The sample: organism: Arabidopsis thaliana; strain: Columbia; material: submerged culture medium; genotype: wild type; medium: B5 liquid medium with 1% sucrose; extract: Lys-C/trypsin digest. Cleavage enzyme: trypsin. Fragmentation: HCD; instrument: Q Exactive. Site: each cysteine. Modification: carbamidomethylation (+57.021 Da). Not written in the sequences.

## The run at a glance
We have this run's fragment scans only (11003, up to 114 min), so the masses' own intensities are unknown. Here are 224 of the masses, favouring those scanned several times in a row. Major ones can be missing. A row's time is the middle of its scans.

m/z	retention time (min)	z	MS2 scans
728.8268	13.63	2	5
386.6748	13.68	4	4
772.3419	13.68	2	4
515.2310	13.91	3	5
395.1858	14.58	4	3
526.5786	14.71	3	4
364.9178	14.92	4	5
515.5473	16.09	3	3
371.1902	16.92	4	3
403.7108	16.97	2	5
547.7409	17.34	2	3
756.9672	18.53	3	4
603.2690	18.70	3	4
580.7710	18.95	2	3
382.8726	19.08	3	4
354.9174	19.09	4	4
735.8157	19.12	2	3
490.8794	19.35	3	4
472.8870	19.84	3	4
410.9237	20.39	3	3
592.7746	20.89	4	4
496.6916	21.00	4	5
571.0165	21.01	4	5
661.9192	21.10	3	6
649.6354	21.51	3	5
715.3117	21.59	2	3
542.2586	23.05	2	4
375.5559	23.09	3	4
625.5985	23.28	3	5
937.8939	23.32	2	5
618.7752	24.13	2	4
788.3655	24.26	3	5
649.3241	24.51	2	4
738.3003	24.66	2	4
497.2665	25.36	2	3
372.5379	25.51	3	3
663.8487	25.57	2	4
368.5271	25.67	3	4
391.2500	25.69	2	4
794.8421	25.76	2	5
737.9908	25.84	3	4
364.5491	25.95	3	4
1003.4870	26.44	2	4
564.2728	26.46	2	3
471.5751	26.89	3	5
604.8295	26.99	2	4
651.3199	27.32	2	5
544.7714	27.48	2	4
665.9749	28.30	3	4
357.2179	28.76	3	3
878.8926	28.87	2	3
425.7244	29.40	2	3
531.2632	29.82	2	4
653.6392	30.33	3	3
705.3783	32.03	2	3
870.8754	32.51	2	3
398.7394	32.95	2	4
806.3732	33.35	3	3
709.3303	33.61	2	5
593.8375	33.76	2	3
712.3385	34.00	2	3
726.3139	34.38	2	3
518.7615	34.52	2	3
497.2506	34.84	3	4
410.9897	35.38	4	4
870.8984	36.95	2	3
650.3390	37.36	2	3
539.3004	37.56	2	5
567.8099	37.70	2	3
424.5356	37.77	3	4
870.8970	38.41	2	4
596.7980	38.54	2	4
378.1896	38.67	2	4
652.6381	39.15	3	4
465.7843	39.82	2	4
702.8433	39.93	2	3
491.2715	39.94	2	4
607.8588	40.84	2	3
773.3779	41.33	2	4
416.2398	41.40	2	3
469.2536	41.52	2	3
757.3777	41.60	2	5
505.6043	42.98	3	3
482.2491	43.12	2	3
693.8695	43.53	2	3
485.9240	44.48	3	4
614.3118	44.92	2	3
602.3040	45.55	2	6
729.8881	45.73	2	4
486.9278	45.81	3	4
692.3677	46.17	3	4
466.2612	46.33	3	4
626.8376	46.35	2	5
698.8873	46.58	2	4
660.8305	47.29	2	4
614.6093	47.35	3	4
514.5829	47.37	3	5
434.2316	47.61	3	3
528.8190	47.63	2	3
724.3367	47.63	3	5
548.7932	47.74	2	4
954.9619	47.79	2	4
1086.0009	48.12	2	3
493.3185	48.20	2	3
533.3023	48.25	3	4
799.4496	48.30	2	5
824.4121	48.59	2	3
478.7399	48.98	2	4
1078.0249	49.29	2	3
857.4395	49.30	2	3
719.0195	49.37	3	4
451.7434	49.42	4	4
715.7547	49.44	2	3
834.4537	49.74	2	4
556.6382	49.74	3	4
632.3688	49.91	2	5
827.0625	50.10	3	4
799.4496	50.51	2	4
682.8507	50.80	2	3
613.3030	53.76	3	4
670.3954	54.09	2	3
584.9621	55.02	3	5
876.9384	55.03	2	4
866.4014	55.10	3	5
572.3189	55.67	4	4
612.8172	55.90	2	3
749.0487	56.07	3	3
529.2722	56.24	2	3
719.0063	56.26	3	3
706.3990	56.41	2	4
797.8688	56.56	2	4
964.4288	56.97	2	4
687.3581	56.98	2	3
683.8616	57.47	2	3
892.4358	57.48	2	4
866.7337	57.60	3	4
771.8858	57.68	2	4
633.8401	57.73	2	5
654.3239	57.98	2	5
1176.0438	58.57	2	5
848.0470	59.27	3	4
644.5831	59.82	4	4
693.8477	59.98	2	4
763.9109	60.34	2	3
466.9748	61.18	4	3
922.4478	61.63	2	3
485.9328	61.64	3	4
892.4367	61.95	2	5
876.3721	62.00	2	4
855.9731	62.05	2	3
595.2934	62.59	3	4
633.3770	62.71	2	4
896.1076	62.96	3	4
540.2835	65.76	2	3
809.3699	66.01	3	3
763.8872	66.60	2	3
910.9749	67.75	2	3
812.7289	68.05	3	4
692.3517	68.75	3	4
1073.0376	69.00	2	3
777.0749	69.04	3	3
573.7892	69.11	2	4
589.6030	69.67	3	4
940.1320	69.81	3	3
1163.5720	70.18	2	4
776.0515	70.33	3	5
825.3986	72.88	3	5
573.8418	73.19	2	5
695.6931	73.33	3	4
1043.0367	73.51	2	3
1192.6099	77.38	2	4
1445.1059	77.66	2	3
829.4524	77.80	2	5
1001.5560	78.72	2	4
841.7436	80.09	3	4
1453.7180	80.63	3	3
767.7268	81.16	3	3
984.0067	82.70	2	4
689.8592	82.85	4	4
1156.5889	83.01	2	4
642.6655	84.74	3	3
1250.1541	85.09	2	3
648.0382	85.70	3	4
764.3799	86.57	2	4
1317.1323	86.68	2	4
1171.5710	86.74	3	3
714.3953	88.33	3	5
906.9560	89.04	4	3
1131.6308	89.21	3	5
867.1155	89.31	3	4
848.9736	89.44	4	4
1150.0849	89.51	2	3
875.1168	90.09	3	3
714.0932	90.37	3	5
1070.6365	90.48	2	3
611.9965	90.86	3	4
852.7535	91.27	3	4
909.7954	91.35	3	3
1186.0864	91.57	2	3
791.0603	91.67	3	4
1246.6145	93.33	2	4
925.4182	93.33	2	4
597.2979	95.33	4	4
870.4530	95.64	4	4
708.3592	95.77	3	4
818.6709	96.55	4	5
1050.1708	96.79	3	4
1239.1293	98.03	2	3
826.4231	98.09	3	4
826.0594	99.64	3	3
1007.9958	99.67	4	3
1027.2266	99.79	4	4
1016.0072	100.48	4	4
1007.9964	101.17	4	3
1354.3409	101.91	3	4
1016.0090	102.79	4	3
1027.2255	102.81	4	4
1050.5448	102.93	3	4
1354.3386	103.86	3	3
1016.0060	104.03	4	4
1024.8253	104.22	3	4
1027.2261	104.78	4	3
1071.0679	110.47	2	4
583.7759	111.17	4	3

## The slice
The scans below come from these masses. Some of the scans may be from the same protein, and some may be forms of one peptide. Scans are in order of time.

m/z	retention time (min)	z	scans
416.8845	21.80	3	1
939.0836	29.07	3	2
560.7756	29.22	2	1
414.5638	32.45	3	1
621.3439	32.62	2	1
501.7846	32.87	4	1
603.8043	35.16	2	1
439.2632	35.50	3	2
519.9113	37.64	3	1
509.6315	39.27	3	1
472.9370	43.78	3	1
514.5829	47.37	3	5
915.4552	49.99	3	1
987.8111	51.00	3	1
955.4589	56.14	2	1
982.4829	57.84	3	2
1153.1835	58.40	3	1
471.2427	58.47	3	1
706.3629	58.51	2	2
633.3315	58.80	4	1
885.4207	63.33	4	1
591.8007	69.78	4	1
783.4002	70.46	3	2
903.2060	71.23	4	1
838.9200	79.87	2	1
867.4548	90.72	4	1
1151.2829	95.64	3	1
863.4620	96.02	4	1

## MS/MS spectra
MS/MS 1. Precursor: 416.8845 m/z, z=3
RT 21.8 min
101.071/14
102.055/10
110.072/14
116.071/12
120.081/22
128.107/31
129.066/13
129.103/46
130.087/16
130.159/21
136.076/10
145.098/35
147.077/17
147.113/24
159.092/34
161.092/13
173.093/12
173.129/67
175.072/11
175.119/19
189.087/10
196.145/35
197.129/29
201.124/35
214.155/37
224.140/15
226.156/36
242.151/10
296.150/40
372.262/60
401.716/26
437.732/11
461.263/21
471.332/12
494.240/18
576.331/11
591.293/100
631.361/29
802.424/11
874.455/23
First choice: VTSSGWCVPKK
P(correct): 0.99
From: Glucan endo-1,3-beta-glucosidase 7 (At4g34480, Q9M069, Arabidopsis thaliana)
Assigned peaks: y(1)-18 129.103; y(1)-17 130.087; y(1) 147.113; Imm-W 159.092; a(2) 173.129; b(2) 201.124; y(3) 372.262; y(7)^2 437.732; y(4) 471.332; y(5) 631.361; y(7) 874.455

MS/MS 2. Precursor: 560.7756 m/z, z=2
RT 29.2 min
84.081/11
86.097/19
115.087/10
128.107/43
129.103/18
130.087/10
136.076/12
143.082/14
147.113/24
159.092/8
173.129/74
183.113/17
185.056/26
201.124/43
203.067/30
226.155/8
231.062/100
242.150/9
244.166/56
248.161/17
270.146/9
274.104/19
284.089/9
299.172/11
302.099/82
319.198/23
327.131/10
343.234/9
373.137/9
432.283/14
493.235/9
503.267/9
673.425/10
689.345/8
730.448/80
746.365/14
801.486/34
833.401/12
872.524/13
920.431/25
Relative to scan 1, this peptide measures about 128.10 Da lighter. Recurring here: scan 1's b(2) and y(1). Shifted by that mass: scan 1's y(3) to 244.166 (y(2) here), y(4) to 343.234 (y(3) here), y(5) to 503.267 (y(4) here), y(7) to 746.365 (y(6) here).
First choice: VTSSGWCVPK
P(correct): 0.99
From: Glucan endo-1,3-beta-glucosidase 7 (At4g34480, Q9M069, Arabidopsis thaliana)
Assigned peaks: Imm-K-17 84.081; y(1)-18 129.103; y(1)-17 130.087; y(1) 147.113; Imm-W 159.092; a(2) 173.129; b(2)-18 183.113; b(2) 201.124; y(2)-18 226.155; y(2) 244.166; b(3)-18 270.146; y(3) 343.234; y(4) 503.267; y(5) 689.345; y(6) 746.365; y(7) 833.401; y(8) 920.431

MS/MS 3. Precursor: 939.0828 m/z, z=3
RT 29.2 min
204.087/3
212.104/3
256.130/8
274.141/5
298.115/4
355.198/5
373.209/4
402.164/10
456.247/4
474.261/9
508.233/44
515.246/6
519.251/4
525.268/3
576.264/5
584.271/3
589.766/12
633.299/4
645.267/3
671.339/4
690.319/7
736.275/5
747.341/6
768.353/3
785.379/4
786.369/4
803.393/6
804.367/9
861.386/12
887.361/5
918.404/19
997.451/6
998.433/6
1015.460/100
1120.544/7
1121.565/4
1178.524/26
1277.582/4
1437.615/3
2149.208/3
First choice: TATVTSQNPSYNNCVYPGGGGGGGGGGGGSK
P(correct): 0.99
From: Glucan endo-1,3-beta-glucosidase 7 (At4g34480, Q9M069, Arabidopsis thaliana)
Assigned peaks: int(NP) 212.104; b(3)-18 256.130; b(3) 274.141; b(4)-18 355.198; b(4) 373.209; b(5)-18 456.247; b(5) 474.261; y(15)^2 508.233; y(7) 519.251; y(16)^2 589.766; y(9) 633.299; b(7)-18 671.339; y(10) 690.319; int(PSYNNC) 736.275; y(11) 747.341; b(8)-18 785.379; b(8)-17 786.369; b(8) 803.393; y(12) 804.367; y(13) 861.386; y(14) 918.404; y(15)-18 997.451; y(15)-17 998.433; y(15) 1015.460; y(16) 1178.524; y(17) 1277.582; y(18) 1437.615

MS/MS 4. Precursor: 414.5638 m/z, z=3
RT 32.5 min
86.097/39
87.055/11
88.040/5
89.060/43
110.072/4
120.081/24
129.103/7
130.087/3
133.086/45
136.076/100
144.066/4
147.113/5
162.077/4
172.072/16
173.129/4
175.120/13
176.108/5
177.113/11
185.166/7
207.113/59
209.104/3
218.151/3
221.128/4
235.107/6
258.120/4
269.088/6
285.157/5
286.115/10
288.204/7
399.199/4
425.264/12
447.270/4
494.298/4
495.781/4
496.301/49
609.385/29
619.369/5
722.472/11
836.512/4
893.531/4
First choice: AYNGNLIAHLR
P(correct): 0.99
From: Glucan endo-1,3-beta-glucosidase 7 (At4g34480, Q9M069, Arabidopsis thaliana)
Assigned peaks: Imm-L/I 86.097; Imm-N 87.055; Imm-H 110.072; Imm-Y 136.076; int(NG) 172.072; y(1) 175.120; a(2) 207.113; int(AH) 209.104; b(2) 235.107; int(GNL) 285.157; int(NGN) 286.115; y(2) 288.204; int(NGNL) 399.199; y(3) 425.264; y(8)^2 447.270; y(9)-17^2 495.781; y(4) 496.301; y(5) 609.385; y(6) 722.472; y(7) 836.512; y(8) 893.531

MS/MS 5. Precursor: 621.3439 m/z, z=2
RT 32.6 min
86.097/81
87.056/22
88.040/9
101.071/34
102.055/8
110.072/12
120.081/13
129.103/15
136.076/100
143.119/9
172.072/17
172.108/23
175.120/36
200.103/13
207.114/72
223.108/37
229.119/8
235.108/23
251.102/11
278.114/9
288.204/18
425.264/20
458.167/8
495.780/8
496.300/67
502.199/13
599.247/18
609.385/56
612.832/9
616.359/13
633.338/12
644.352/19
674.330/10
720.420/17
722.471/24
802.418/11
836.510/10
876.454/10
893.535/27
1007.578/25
Same neutral mass as scan 4, at another charge and at about the same time. Shared peaks include scan 4's y(1), y(2), y(3), y(4), y(5), y(6), y(7) and y(8).
First choice: AYNGNLIAHLR
P(correct): 0.99
From: Glucan endo-1,3-beta-glucosidase 7 (At4g34480, Q9M069, Arabidopsis thaliana)
Assigned peaks: Imm-L/I 86.097; Imm-N 87.056; Imm-H 110.072; Imm-Y 136.076; int(NG) 172.072; y(1) 175.120; a(2) 207.114; b(2) 235.108; int(YN) 278.114; y(2) 288.204; y(3) 425.264; y(9)-17^2 495.780; y(4) 496.300; y(5) 609.385; precursor-17^2 612.832; y(6) 722.471; y(7) 836.510; y(8) 893.535; y(9) 1007.578

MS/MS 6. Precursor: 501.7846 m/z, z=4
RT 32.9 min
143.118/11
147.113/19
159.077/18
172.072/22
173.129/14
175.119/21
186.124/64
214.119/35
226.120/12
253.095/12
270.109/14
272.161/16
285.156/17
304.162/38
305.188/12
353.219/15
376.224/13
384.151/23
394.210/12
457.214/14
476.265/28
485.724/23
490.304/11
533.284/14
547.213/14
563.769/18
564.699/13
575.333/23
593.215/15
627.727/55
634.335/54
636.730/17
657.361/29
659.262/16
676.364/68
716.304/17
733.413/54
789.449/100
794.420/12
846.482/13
First choice: not identified

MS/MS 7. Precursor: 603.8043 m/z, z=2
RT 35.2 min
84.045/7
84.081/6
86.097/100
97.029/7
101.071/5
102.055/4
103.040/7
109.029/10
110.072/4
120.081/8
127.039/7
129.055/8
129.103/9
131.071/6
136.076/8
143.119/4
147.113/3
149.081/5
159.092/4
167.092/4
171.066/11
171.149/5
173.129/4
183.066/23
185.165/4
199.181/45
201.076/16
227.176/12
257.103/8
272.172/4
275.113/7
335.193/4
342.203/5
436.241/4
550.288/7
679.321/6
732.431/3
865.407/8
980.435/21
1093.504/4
First choice: ILDWENTSTK
P(correct): 0.99
From: Aconitate hydratase 2, mitochondrial (ACO2, Q94A28, Arabidopsis thaliana)
Assigned peaks: Imm-E-18 84.045; Imm-K-17 84.081; Imm-L/I 86.097; Imm-E 102.055; y(1)-18 129.103; y(1) 147.113; Imm-W 159.092; a(2) 199.181; b(2) 227.176; y(3) 335.193; b(3) 342.203; y(4) 436.241; y(5) 550.288; y(6) 679.321; y(7) 865.407; y(8) 980.435

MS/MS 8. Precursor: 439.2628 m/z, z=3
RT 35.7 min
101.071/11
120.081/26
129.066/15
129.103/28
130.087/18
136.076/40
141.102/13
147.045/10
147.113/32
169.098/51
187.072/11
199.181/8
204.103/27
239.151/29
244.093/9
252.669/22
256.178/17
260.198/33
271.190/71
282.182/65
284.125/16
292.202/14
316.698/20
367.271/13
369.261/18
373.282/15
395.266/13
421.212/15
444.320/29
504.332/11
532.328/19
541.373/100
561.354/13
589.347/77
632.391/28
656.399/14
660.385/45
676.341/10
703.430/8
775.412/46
First choice: VRLYGADPAIIK
P(correct): 0.99
From: Glucan endo-1,3-beta-glucosidase 7 (At4g34480, Q9M069, Arabidopsis thaliana)
Assigned peaks: int(GA-28) 101.071; int(GA) 129.066; y(1)-18 129.103; y(1)-17 130.087; Imm-Y 136.076; int(PA-28) 141.102; y(1) 147.113; int(PA) 169.098; int(AD) 187.072; b(2)-17 239.151; int(GAD) 244.093; b(2) 256.178; y(2) 260.198; y(5)^2 271.190; int(PAI) 282.182; int(ADP) 284.125; b(3) 369.261; y(3) 373.282; int(PAII) 395.266; y(4) 444.320; a(4) 504.332; b(4) 532.328; y(5) 541.373; a(5) 561.354; b(5) 589.347; a(6) 632.391; y(6) 656.399; b(6) 660.385; b(7) 775.412

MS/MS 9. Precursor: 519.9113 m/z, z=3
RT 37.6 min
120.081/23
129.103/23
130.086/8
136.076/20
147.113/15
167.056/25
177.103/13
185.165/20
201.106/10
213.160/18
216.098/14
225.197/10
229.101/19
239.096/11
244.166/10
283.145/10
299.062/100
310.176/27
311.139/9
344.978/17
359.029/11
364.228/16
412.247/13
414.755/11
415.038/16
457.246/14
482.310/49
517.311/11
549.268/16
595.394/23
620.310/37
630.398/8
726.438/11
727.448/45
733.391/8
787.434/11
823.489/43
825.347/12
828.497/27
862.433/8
First choice: KFSGEM[+15.9949]EIYFYK
P(correct): 0.90
From: Kunitz trypsin inhibitor 7 (KTI7, Q9M8Y9, Arabidopsis thaliana)
Assigned peaks: Imm-F 120.081; y(1)-18 129.103; y(1)-17 130.086; Imm-Y 136.076; y(1) 147.113; y(2) 310.176; y(3) 457.246; b(5) 549.268; y(4) 620.310; y(5) 733.391; b(7) 825.347; y(6) 862.433
Looks chimeric with: LVTPLTLQR, charge 2, m/z 520.83; its peaks: b(2) 213.160; y(4) 517.311; y(5) 630.398; y(6) 727.448; y(7) 828.497

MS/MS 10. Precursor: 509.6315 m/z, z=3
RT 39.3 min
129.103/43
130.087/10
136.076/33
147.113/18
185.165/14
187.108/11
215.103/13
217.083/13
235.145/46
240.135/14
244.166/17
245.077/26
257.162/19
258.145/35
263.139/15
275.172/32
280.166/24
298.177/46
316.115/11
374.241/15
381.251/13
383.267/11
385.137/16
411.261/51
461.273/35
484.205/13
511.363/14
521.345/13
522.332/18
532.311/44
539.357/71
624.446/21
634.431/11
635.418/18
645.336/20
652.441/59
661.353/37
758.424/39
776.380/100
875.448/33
First choice: KLPSILVDEASVQK
P(correct): 0.99
From: Proteasome subunit alpha type-2-B (PAB2, Q8L4A7, Arabidopsis thaliana) (or a close relative)
Assigned peaks: y(1)-18 129.103; y(1)-17 130.087; y(1) 147.113; int(SV) 187.108; int(VD) 215.103; int(DE-28) 217.083; int(DE) 245.077; y(2)-18 257.162; y(2)-17 258.145; y(2) 275.172; int(LPS-18) 280.166; int(LPS) 298.177; int(DEA) 316.115; y(3) 374.241; int(LPSI) 411.261; y(4) 461.273; a(5) 511.363; b(5)-18 521.345; b(5)-17 522.332; y(5) 532.311; b(5) 539.357; a(6) 624.446; b(6)-18 634.431; b(6)-17 635.418; b(6) 652.441; y(6) 661.353; y(7) 776.380; y(8) 875.448

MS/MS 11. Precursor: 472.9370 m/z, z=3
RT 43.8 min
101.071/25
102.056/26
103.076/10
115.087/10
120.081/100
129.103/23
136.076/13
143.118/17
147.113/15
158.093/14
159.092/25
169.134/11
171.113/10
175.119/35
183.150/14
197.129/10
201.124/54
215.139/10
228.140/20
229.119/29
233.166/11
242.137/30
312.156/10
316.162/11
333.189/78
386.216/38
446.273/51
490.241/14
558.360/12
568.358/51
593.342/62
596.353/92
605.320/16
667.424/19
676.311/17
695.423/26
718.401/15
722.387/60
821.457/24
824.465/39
First choice: ARGTPIVEFLGTR
P(correct): 0.99
From: Protein RISC-INTERACTING CLEARING 3'-5' EXORIBONUCLEASE 1 (RICE1, Q9SF21, Arabidopsis thaliana)
Assigned peaks: Imm-E 102.056; Imm-F 120.081; int(LG-28) 143.118; y(1)-17 158.093; int(LG) 171.113; y(1) 175.119; int(VE-28) 201.124; int(VE) 229.119; b(5)^2 242.137; y(3)-17 316.162; y(3) 333.189; b(4) 386.216; y(4) 446.273; a(6) 568.358; y(5) 593.342; b(6) 596.353; a(7) 667.424; b(7) 695.423; y(6) 722.387; y(7) 821.457; b(8) 824.465

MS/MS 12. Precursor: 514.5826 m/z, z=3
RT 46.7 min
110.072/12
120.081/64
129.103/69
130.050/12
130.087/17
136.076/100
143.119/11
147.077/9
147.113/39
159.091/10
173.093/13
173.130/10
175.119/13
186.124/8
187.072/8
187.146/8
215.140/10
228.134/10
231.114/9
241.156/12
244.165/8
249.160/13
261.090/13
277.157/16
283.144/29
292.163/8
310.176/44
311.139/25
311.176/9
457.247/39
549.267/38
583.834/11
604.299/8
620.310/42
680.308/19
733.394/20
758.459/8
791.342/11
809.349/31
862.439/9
Relative to scan 9, the neutral mass is about 15.99 Da lighter. Shared peaks include scan 9's b(5), y(1), y(2), y(3), y(4), y(5) and y(6). Moved by the same mass: scan 9's b(7) to 809.349.
First choice: KFSGEMEIYFYK
P(correct): 0.99
From: Kunitz trypsin inhibitor 7 (KTI7, Q9M8Y9, Arabidopsis thaliana)
Assigned peaks: Imm-F 120.081; y(1)-18 129.103; y(1)-17 130.087; Imm-Y 136.076; y(2)-17^2 147.077; y(1) 147.113; int(GE) 187.072; int(IY-28) 249.160; int(EM) 261.090; int(IY) 277.157; int(YF-28) 283.144; y(2) 310.176; int(YF) 311.139; y(3) 457.247; b(5) 549.267; y(4) 620.310; b(6) 680.308; y(5) 733.394; b(7)-18 791.342; b(7) 809.349; y(6) 862.439

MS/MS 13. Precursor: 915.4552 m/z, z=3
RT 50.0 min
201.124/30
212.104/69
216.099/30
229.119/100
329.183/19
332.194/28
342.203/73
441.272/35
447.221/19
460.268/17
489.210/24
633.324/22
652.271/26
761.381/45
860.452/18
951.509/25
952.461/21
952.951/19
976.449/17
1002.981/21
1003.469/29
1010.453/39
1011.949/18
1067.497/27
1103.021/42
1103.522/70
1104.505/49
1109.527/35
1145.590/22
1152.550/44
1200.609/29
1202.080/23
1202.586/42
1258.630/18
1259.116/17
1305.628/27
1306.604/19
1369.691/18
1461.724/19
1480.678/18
First choice: VEIVVAETGWASRGDANEVGASVDNAK
P(correct): 0.99
From: Glucan endo-1,3-beta-glucosidase 7 (At4g34480, Q9M069, Arabidopsis thaliana)
Assigned peaks: a(2) 201.124; int(GAS) 216.099; b(2) 229.119; y(3) 332.194; b(3) 342.203; b(4) 441.272; y(4) 447.221; y(6) 633.324; y(8) 761.381; y(9) 860.452; y(19)^2 952.461; y(20)^2 1002.981; y(21)^2 1067.497; y(22)^2 1103.021; y(22)^2 iso1 1103.522; y(23)^2 1152.550; y(24)^2 1202.080; y(24)^2 iso1 1202.586; y(25)^2 1258.630

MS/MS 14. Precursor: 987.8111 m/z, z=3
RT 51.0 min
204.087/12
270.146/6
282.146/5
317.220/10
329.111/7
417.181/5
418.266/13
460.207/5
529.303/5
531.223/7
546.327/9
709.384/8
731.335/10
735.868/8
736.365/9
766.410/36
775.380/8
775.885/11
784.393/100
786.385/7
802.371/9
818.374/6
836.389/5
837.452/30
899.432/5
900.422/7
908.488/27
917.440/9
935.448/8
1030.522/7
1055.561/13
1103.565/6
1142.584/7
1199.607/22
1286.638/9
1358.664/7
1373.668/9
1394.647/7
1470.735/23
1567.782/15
First choice: VSTVNSM[+15.9949]TVLGSSDPPSSGSFAAGYQTGLK
P(correct): 0.99
From: Glucan endo-1,3-beta-glucosidase 7 (At4g34480, Q9M069, Arabidopsis thaliana)
Assigned peaks: b(3)-18 270.146; int(PPS) 282.146; y(3) 317.220; y(4) 418.266; y(5)-17 529.303; y(5) 546.327; y(6) 709.384; y(15)^2 735.868; y(15)^2 iso1 736.365; y(7) 766.410; y(16)-18^2 775.380; y(16)-17^2 775.885; y(16)^2 784.393; b(8)-18 818.374; b(8) 836.389; y(8) 837.452; y(9) 908.488; b(9)-18 917.440; b(9) 935.448; b(10)-18 1030.522; y(10) 1055.561; y(11) 1142.584; y(12) 1199.607; y(13) 1286.638; y(14) 1373.668; b(14) 1394.647; y(15) 1470.735; y(16) 1567.782

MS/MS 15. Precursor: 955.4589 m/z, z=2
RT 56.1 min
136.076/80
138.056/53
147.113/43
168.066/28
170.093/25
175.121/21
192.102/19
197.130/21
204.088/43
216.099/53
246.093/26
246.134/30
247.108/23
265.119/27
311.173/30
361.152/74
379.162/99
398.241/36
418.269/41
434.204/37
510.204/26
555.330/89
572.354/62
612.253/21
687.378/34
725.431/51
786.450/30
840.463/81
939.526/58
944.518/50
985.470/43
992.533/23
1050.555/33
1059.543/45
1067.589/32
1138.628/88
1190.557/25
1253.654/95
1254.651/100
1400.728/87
First choice: YTNMFDAQVDAVHSALK
P(correct): 0.99
From: Glucan endo-1,3-beta-glucosidase 7 (At4g34480, Q9M069, Arabidopsis thaliana)
Assigned peaks: Imm-Y 136.076; y(1) 147.113; int(TN) 216.099; int(NM) 246.093; b(2)-18 247.108; b(2) 265.119; b(3)-18 361.152; b(3) 379.162; y(4) 418.269; b(4) 510.204; y(5) 555.330; y(7) 725.431; y(8) 840.463; y(9) 939.526; y(10)-17 1050.555; y(10) 1067.589; y(11) 1138.628; y(12) 1253.654; y(12) iso1 1254.651; y(13) 1400.728

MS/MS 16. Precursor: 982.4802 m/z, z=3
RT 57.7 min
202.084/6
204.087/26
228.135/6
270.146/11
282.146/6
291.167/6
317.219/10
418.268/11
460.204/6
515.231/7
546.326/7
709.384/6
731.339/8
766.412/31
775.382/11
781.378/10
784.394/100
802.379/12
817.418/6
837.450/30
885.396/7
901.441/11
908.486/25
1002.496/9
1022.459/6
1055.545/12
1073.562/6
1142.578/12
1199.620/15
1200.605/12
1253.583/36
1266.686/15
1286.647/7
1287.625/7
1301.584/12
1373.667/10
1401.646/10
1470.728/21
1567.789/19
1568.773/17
Against scan 14, this peptide measures about 15.99 Da lighter. Recurring here: scan 14's y(10), y(11), y(12), y(13), y(14), y(15), y(16) and y(16)^2.
First choice: VSTVNSMTVLGSSDPPSSGSFAAGYQTGLK
P(correct): 0.90
From: Glucan endo-1,3-beta-glucosidase 7 (At4g34480, Q9M069, Arabidopsis thaliana)
Assigned peaks: int(NS) 202.084; b(3)-18 270.146; int(PPS) 282.146; y(3) 317.219; y(4) 418.268; y(5) 546.326; y(6) 709.384; y(7) 766.412; y(16)-18^2 775.382; y(16)^2 784.394; b(8)-18 802.379; y(8) 837.450; b(9)-18 901.441; y(9) 908.486; y(10) 1055.545; y(11) 1142.578; y(12) 1199.620; y(13) 1286.647; y(14) 1373.667; y(15) 1470.728; y(16) 1567.789

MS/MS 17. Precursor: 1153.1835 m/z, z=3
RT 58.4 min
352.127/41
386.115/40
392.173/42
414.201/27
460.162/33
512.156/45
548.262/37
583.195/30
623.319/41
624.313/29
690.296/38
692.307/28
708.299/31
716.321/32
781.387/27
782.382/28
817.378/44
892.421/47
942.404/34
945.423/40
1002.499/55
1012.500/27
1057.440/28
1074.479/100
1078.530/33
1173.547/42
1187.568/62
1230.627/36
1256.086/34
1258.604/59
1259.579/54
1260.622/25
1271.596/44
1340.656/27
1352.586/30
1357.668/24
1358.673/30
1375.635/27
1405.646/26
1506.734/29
First choice: TSSEGEVVLNGSESTSDNASTFAIEQTNEYYK
P(correct): 0.90
From: Kunitz trypsin inhibitor 7 (KTI7, Q9M8Y9, Arabidopsis thaliana)
Assigned peaks: b(7) 690.296; y(5) 716.321; y(6) 817.378; y(7) 945.423; y(8)-17 1057.440; y(8) 1074.479; y(9) 1187.568; y(10) 1258.604; b(13)-18 1271.596; y(25)-18^2 1375.635; y(11) 1405.646; y(12) 1506.734

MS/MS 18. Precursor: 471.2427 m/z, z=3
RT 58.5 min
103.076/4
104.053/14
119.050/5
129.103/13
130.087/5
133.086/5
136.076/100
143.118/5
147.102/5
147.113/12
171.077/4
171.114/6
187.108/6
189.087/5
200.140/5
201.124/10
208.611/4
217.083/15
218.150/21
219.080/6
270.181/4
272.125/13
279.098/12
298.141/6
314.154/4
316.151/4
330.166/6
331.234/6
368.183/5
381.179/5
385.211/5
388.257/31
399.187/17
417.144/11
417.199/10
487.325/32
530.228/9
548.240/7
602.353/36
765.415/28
First choice: TDLSMVYDVGLAK
P(correct): 0.99
From: Glucan endo-1,3-beta-glucosidase 7 (At4g34480, Q9M069, Arabidopsis thaliana)
Assigned peaks: Imm-M 104.053; y(1)-18 129.103; y(1)-17 130.087; Imm-Y 136.076; int(GL-28) 143.118; y(1) 147.113; int(GL) 171.114; a(2) 189.087; y(2)-18 200.140; y(2)-17 201.124; b(2) 217.083; y(2) 218.150; int(SM) 219.080; int(VGL) 270.181; int(DVG) 272.125; int(YD) 279.098; int(DLS-18) 298.141; int(DLS) 316.151; b(3) 330.166; y(3) 331.234; int(DVGL) 385.211; y(4) 388.257; b(4)-18 399.187; b(4) 417.199; y(5) 487.325; b(5)-18 530.228; b(5) 548.240; y(6) 602.353; y(7) 765.415

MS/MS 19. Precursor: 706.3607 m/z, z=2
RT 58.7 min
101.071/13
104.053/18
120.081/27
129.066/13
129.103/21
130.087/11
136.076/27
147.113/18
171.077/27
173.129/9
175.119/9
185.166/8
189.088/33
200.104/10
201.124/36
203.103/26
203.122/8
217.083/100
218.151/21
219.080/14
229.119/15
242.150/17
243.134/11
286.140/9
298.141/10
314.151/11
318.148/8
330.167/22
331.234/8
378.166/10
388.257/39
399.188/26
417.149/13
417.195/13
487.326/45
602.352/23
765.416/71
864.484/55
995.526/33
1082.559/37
The same neutral mass as scan 18, in a different charge state and at about the same time. Shared peaks include that scan's b(4), y(1), y(2), y(3), y(4), y(5), y(6) and y(7).
First choice: TDLSMVYDVGLAK
P(correct): 0.99
From: Glucan endo-1,3-beta-glucosidase 7 (At4g34480, Q9M069, Arabidopsis thaliana)
Assigned peaks: Imm-M 104.053; y(1)-18 129.103; y(1)-17 130.087; Imm-Y 136.076; y(1) 147.113; a(2) 189.088; y(2)-17 201.124; b(2) 217.083; y(2) 218.151; int(SM) 219.080; int(DL) 229.119; int(GLA) 242.150; int(SMV) 318.148; b(3) 330.167; y(3) 331.234; int(VYD) 378.166; y(4) 388.257; b(4)-18 399.188; b(4) 417.195; y(5) 487.326; y(6) 602.352; y(7) 765.416; y(8) 864.484; y(9) 995.526; y(10) 1082.559

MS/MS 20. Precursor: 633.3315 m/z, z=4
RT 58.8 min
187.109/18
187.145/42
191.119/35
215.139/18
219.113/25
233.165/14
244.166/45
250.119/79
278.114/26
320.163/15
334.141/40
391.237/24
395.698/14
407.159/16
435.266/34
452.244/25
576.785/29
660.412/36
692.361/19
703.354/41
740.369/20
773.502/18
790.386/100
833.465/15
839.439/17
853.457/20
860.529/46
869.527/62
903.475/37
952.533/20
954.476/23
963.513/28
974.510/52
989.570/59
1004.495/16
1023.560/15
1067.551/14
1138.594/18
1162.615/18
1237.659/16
First choice: TAFADVGLNRPSDLVALSGGHTFGK
P(correct): 0.90
From: Peroxidase 23 (PER23, O80912, Arabidopsis thaliana)
Assigned peaks: y(2)-17 187.109; b(3) 320.163; int(FAD) 334.141; y(8)^2 395.698; y(7) 703.354; y(8) 790.386; y(9) 903.475; y(19)^2 963.513; y(10) 974.510
Looks chimeric with: NYESLGVLFPK, charge 2, m/z 633.84; its peaks: y(2) 244.166; b(2) 278.114; y(3) 391.237; b(3) 407.159; y(6) 660.412; y(8) 860.529; y(9) 989.570

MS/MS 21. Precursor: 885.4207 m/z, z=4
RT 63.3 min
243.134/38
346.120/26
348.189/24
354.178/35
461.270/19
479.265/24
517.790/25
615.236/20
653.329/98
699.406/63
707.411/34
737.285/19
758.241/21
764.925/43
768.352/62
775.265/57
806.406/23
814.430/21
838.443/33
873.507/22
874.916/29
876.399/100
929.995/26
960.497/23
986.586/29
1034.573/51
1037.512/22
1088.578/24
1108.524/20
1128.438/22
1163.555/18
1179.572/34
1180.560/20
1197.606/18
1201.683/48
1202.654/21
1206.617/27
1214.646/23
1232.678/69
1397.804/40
First choice: SNDPNSCPQQPLM[+15.9949]VTHPNMAAPTPVMFVLSNK
P(correct): 0.45
Next best: SNDPNSCPQQPLMVTHPNM[+15.9949]AAPTPVMFVLSNK (0.45)
The doubt is over which residue is modified.
From: Kunitz trypsin inhibitor 7 (KTI7, Q9M8Y9, Arabidopsis thaliana)
Assigned peaks, taking the likeliest candidate: y(3) 348.189; int(PQQ) 354.178; y(4) 461.270; y(9)^2 517.790; b(6) 615.236; y(6) 707.411; b(7)-17 758.241; b(7) 775.265; y(7) 838.443; y(9) 1034.573; b(10) 1128.438; y(22)-17^2 1197.606; y(11)-18 1214.646; y(11) 1232.678

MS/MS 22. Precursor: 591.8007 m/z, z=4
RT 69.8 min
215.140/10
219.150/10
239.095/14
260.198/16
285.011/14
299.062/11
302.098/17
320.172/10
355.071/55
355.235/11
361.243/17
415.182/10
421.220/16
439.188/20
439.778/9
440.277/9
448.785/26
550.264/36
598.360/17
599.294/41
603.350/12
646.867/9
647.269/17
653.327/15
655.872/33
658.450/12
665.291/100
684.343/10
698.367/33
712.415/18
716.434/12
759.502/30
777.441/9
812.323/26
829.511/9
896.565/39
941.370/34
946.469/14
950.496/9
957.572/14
First choice: RYTEDM[+15.9949]ELDDAIHTAILTLK
P(correct): 0.99
From: Proteasome subunit alpha type-2-B (PAB2, Q8L4A7, Arabidopsis thaliana) (or a close relative)
Assigned peaks: int(LT) 215.140; y(2) 260.198; int(DDA) 302.098; b(2) 320.172; y(3) 361.243; int(LDDA) 415.182; b(3) 421.220; y(8)-18^2 439.778; y(8)-18^2 iso1 440.277; y(8)^2 448.785; b(4) 550.264; y(11)^2 598.360; y(12)-18^2 646.867; y(12)^2 655.872; y(6) 658.450; b(5) 665.291; y(13)^2 712.415; y(7) 759.502; b(6) 812.323; y(8) 896.565; b(7) 941.370

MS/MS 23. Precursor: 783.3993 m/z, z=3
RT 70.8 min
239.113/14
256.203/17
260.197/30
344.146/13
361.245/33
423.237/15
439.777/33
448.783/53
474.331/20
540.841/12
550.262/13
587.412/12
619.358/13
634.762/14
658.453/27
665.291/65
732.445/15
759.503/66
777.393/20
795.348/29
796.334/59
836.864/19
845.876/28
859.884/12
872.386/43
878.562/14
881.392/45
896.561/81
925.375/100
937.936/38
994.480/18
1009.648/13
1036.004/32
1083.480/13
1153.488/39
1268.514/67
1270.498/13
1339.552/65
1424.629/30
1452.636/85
Relative to scan 22, this peptide measures about 16.00 Da lighter. Recurring here: that scan's b(4), b(5), y(2), y(3), y(6), y(7), y(8) and y(8)^2. Shifted by that mass: that scan's b(6) to 796.334, b(7) to 925.375.
First choice: RYTEDMELDDAIHTAILTLK
P(correct): 0.99
From: Proteasome subunit alpha type-2-B (PAB2, Q8L4A7, Arabidopsis thaliana) (or a close relative)
Assigned peaks: int(HT) 239.113; y(2) 260.197; int(LDD) 344.146; y(3) 361.245; int(AIHT) 423.237; y(8)-18^2 439.777; y(8)^2 448.783; y(4) 474.331; y(10)^2 540.841; b(4) 550.262; y(5) 587.412; b(10)^2 634.762; y(6) 658.453; b(5) 665.291; y(7) 759.503; precursor-18^3 777.393; b(13)^2 795.348; b(6) 796.334; b(14)-18^2 836.864; b(14)^2 845.876; b(15)-18^2 872.386; b(15)^2 881.392; y(8) 896.561; b(7) 925.375; b(16)^2 937.936; b(17)^2 994.480; y(9) 1009.648; b(18)-18^2 1036.004; b(9) 1153.488; b(10) 1268.514; b(11) 1339.552; b(12) 1452.636

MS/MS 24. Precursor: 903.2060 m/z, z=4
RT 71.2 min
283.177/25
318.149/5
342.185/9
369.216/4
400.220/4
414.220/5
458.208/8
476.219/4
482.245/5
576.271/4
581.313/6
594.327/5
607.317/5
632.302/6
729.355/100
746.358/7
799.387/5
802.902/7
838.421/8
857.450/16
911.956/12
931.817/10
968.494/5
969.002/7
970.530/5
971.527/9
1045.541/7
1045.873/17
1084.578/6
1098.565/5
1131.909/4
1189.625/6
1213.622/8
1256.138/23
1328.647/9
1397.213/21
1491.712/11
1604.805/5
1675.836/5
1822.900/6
First choice: SMVGTPLMPGKPVDTYIFALYDENLKPGPSSER
P(correct): 0.99
From: Glucan endo-1,3-beta-glucosidase 7 (At4g34480, Q9M069, Arabidopsis thaliana)
Assigned peaks: int(PGK) 283.177; b(3) 318.149; int(PLM) 342.185; int(GTPL) 369.216; int(MPGK) 414.220; b(5)-18 458.208; b(5) 476.219; int(PVDTY) 576.271; int(PGKPVD) 594.327; y(11)^2 607.317; y(6) 632.302; y(7) 729.355; y(13)^2 746.358; b(8)-18 799.387; y(14)^2 802.902; y(15)^2 838.421; y(8) 857.450; y(16)^2 911.956; y(25)^3 931.817; y(17)^2 968.494; y(17)^2 iso1 969.002; y(9) 970.530; y(28)^3 1045.541; y(28)^3 iso1 1045.873; y(10) 1084.578; y(11) 1213.622; y(22)^2 1256.138; y(12) 1328.647; y(25)^2 1397.213; y(13) 1491.712; y(14) 1604.805; y(15) 1675.836; y(16) 1822.900

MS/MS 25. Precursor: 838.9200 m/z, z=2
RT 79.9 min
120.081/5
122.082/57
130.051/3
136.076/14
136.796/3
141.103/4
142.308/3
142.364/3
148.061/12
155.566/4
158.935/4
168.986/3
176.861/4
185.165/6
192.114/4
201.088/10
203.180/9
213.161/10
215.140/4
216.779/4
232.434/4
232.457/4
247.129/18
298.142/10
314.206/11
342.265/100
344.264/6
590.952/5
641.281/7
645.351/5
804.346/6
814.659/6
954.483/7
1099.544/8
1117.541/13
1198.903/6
First choice: VLTPAEIDDYLAEVE
P(correct): 0.90
From: Proteasome subunit alpha type-2-B (PAB2, Q8L4A7, Arabidopsis thaliana) (or a close relative)
Assigned peaks: y(1)-18 130.051; Imm-Y 136.076; y(1) 148.061; a(2) 185.165; b(2) 213.161; y(2) 247.129; int(PAE) 298.142; b(3) 314.206; int(PAEIDD) 641.281; b(9) 954.483; b(10)-18 1099.544; b(10) 1117.541

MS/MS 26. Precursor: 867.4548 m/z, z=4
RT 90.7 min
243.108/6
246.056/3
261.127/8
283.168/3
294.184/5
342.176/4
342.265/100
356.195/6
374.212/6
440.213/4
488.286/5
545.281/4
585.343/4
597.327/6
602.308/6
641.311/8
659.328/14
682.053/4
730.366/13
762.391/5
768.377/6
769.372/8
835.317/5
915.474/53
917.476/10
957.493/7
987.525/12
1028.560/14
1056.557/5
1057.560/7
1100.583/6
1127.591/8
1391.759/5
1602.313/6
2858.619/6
First choice: IM[+15.9949]LITVGNEILMSNDPNLVNQLLPAMQNVQK
P(correct): 0.90
From: Glucan endo-1,3-beta-glucosidase 7 (At4g34480, Q9M069, Arabidopsis thaliana)
Assigned peaks: b(2) 261.127; int(VNQ) 342.176; b(3)-18 356.195; b(3) 374.212; int(DPNL) 440.213; y(4) 488.286; int(PAMQNV) 641.311; y(6)-17 730.366; y(8) 915.474; b(9) 987.525; y(9) 1028.560; y(20)^2 1127.591
Looks chimeric with: TVSCADILTIAAQQAVNLAGGPSWR, charge 3, m/z 867.12; its peaks: y(4) 545.281; y(5) 602.308; y(6) 659.328; y(9) 957.493; y(10) 1056.557

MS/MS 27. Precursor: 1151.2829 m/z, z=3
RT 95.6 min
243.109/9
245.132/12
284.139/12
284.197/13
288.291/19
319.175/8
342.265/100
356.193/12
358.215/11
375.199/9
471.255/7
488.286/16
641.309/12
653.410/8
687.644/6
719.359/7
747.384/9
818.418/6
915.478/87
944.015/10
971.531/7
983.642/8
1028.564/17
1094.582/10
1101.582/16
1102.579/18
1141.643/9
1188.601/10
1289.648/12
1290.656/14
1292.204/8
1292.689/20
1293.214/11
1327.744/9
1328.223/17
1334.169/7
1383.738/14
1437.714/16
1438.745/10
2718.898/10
First choice: IMLITVGNEILMSNDPNLVNQLLPAMQNVQK isolated at M+1
P(correct): 0.80
Next best: none of these (0.20)
From: Glucan endo-1,3-beta-glucosidase 7 (At4g34480, Q9M069, Arabidopsis thaliana), if the peptide is right
Assigned peaks: b(2) 245.132; int(NQL) 356.193; b(3) 358.215; y(4)-17 471.255; y(4) 488.286; int(PAMQNV) 641.309; b(6)-18 653.410; y(6) 747.384; y(7) 818.418; y(8) 915.478; b(9) 971.531; y(9) 1028.564; y(10) 1141.643; y(12) 1383.738

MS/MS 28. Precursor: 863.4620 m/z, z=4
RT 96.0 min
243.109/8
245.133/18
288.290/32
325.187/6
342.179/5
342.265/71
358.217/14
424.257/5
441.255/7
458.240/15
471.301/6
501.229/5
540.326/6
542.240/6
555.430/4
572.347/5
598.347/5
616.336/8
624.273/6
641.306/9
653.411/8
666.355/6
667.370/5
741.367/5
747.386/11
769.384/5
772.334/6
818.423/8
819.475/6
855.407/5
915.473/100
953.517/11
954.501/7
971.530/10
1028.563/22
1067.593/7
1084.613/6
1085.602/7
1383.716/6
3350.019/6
First choice: IMLITVGNEILMSNDPNLVNQLLPAMQNVQK
P(correct): 0.90
From: Glucan endo-1,3-beta-glucosidase 7 (At4g34480, Q9M069, Arabidopsis thaliana)
Assigned peaks: int(NQ) 243.109; b(2) 245.133; int(PNL) 325.187; int(VNQ) 342.179; b(3) 358.217; int(PNLV) 424.257; y(8)^2 458.240; b(4) 471.301; int(PAMQN) 542.240; b(5) 572.347; y(5) 616.336; int(PAMQNV) 641.306; b(6)-18 653.411; int(PNLVNQ) 666.355; y(6) 747.386; y(7) 818.423; y(8) 915.473; b(9)-18 953.517; b(9)-17 954.501; b(9) 971.530; y(9) 1028.563; b(10)-17 1067.593; b(10) 1084.613

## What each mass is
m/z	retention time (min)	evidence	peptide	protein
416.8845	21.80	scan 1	VTSSGWCVPKK	At4g34480
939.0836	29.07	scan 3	TATVTSQNPSYNNCVYPGGGGGGGGGGGGSK	At4g34480
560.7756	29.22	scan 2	VTSSGWCVPK	At4g34480
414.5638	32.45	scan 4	AYNGNLIAHLR	At4g34480
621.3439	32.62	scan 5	AYNGNLIAHLR	At4g34480
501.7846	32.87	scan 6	no label	-
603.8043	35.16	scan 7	ILDWENTSTK	ACO2
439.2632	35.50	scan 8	VRLYGADPAIIK	At4g34480
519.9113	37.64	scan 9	KFSGEM[+15.9949]EIYFYK	KTI7
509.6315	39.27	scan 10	KLPSILVDEASVQK	PAB2 (or a close relative)
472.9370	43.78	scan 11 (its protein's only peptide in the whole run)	ARGTPIVEFLGTR	RICE1 (rests on one peptide)
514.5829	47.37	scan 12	KFSGEMEIYFYK	KTI7
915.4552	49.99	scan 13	VEIVVAETGWASRGDANEVGASVDNAK	At4g34480
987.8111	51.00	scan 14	VSTVNSM[+15.9949]TVLGSSDPPSSGSFAAGYQTGLK	At4g34480
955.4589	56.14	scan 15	YTNMFDAQVDAVHSALK	At4g34480
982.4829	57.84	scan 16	VSTVNSMTVLGSSDPPSSGSFAAGYQTGLK	At4g34480
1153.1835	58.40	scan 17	TSSEGEVVLNGSESTSDNASTFAIEQTNEYYK	KTI7
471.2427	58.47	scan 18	TDLSMVYDVGLAK	At4g34480
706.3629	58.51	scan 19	TDLSMVYDVGLAK	At4g34480
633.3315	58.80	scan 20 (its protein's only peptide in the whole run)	TAFADVGLNRPSDLVALSGGHTFGK	PER23 (rests on one peptide)
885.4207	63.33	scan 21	SNDPNSCPQQPLM[+15.9949]VTHPNMAAPTPVMFVLSNK (site uncertain)	KTI7
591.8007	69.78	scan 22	RYTEDM[+15.9949]ELDDAIHTAILTLK	PAB2 (or a close relative)
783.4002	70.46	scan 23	RYTEDMELDDAIHTAILTLK	PAB2 (or a close relative)
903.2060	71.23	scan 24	SMVGTPLMPGKPVDTYIFALYDENLKPGPSSER	At4g34480
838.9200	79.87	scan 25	VLTPAEIDDYLAEVE	PAB2 (or a close relative)
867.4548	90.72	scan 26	IM[+15.9949]LITVGNEILMSNDPNLVNQLLPAMQNVQK	At4g34480
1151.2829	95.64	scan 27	IMLITVGNEILMSNDPNLVNQLLPAMQNVQK isolated at M+1 (uncertain)	At4g34480, if the peptide is right
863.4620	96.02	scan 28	IMLITVGNEILMSNDPNLVNQLLPAMQNVQK	At4g34480

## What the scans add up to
- Scans 1, 2, 3, 4, 5, 8, 13, 14, 15, 16, 18, 19, 24, 26 and 28: 11 peptides of Glucan endo-1,3-beta-glucosidase 7 (At4g34480, Q9M069, Arabidopsis thaliana). These scans cover residues 55-66, 111-141, 154-183, 235-251, 258-328, 335-347, 359-369 and 432-462 of its 504 residues. Scan 27 may belong here too.
- Scans 9, 12, 17 and 21: 3 peptides of Kunitz trypsin inhibitor 7 (KTI7, Q9M8Y9, Arabidopsis thaliana). These scans cover residues 63-94, 127-158 and 186-197 of its 202 residues.
- Scans 10, 22, 23 and 25: 3 peptides of Proteasome subunit alpha type-2-B (PAB2, Q8L4A7, Arabidopsis thaliana). These scans cover residues 51-64, 177-196 and 221-235 of its 235 residues. Each could also come from a close relative.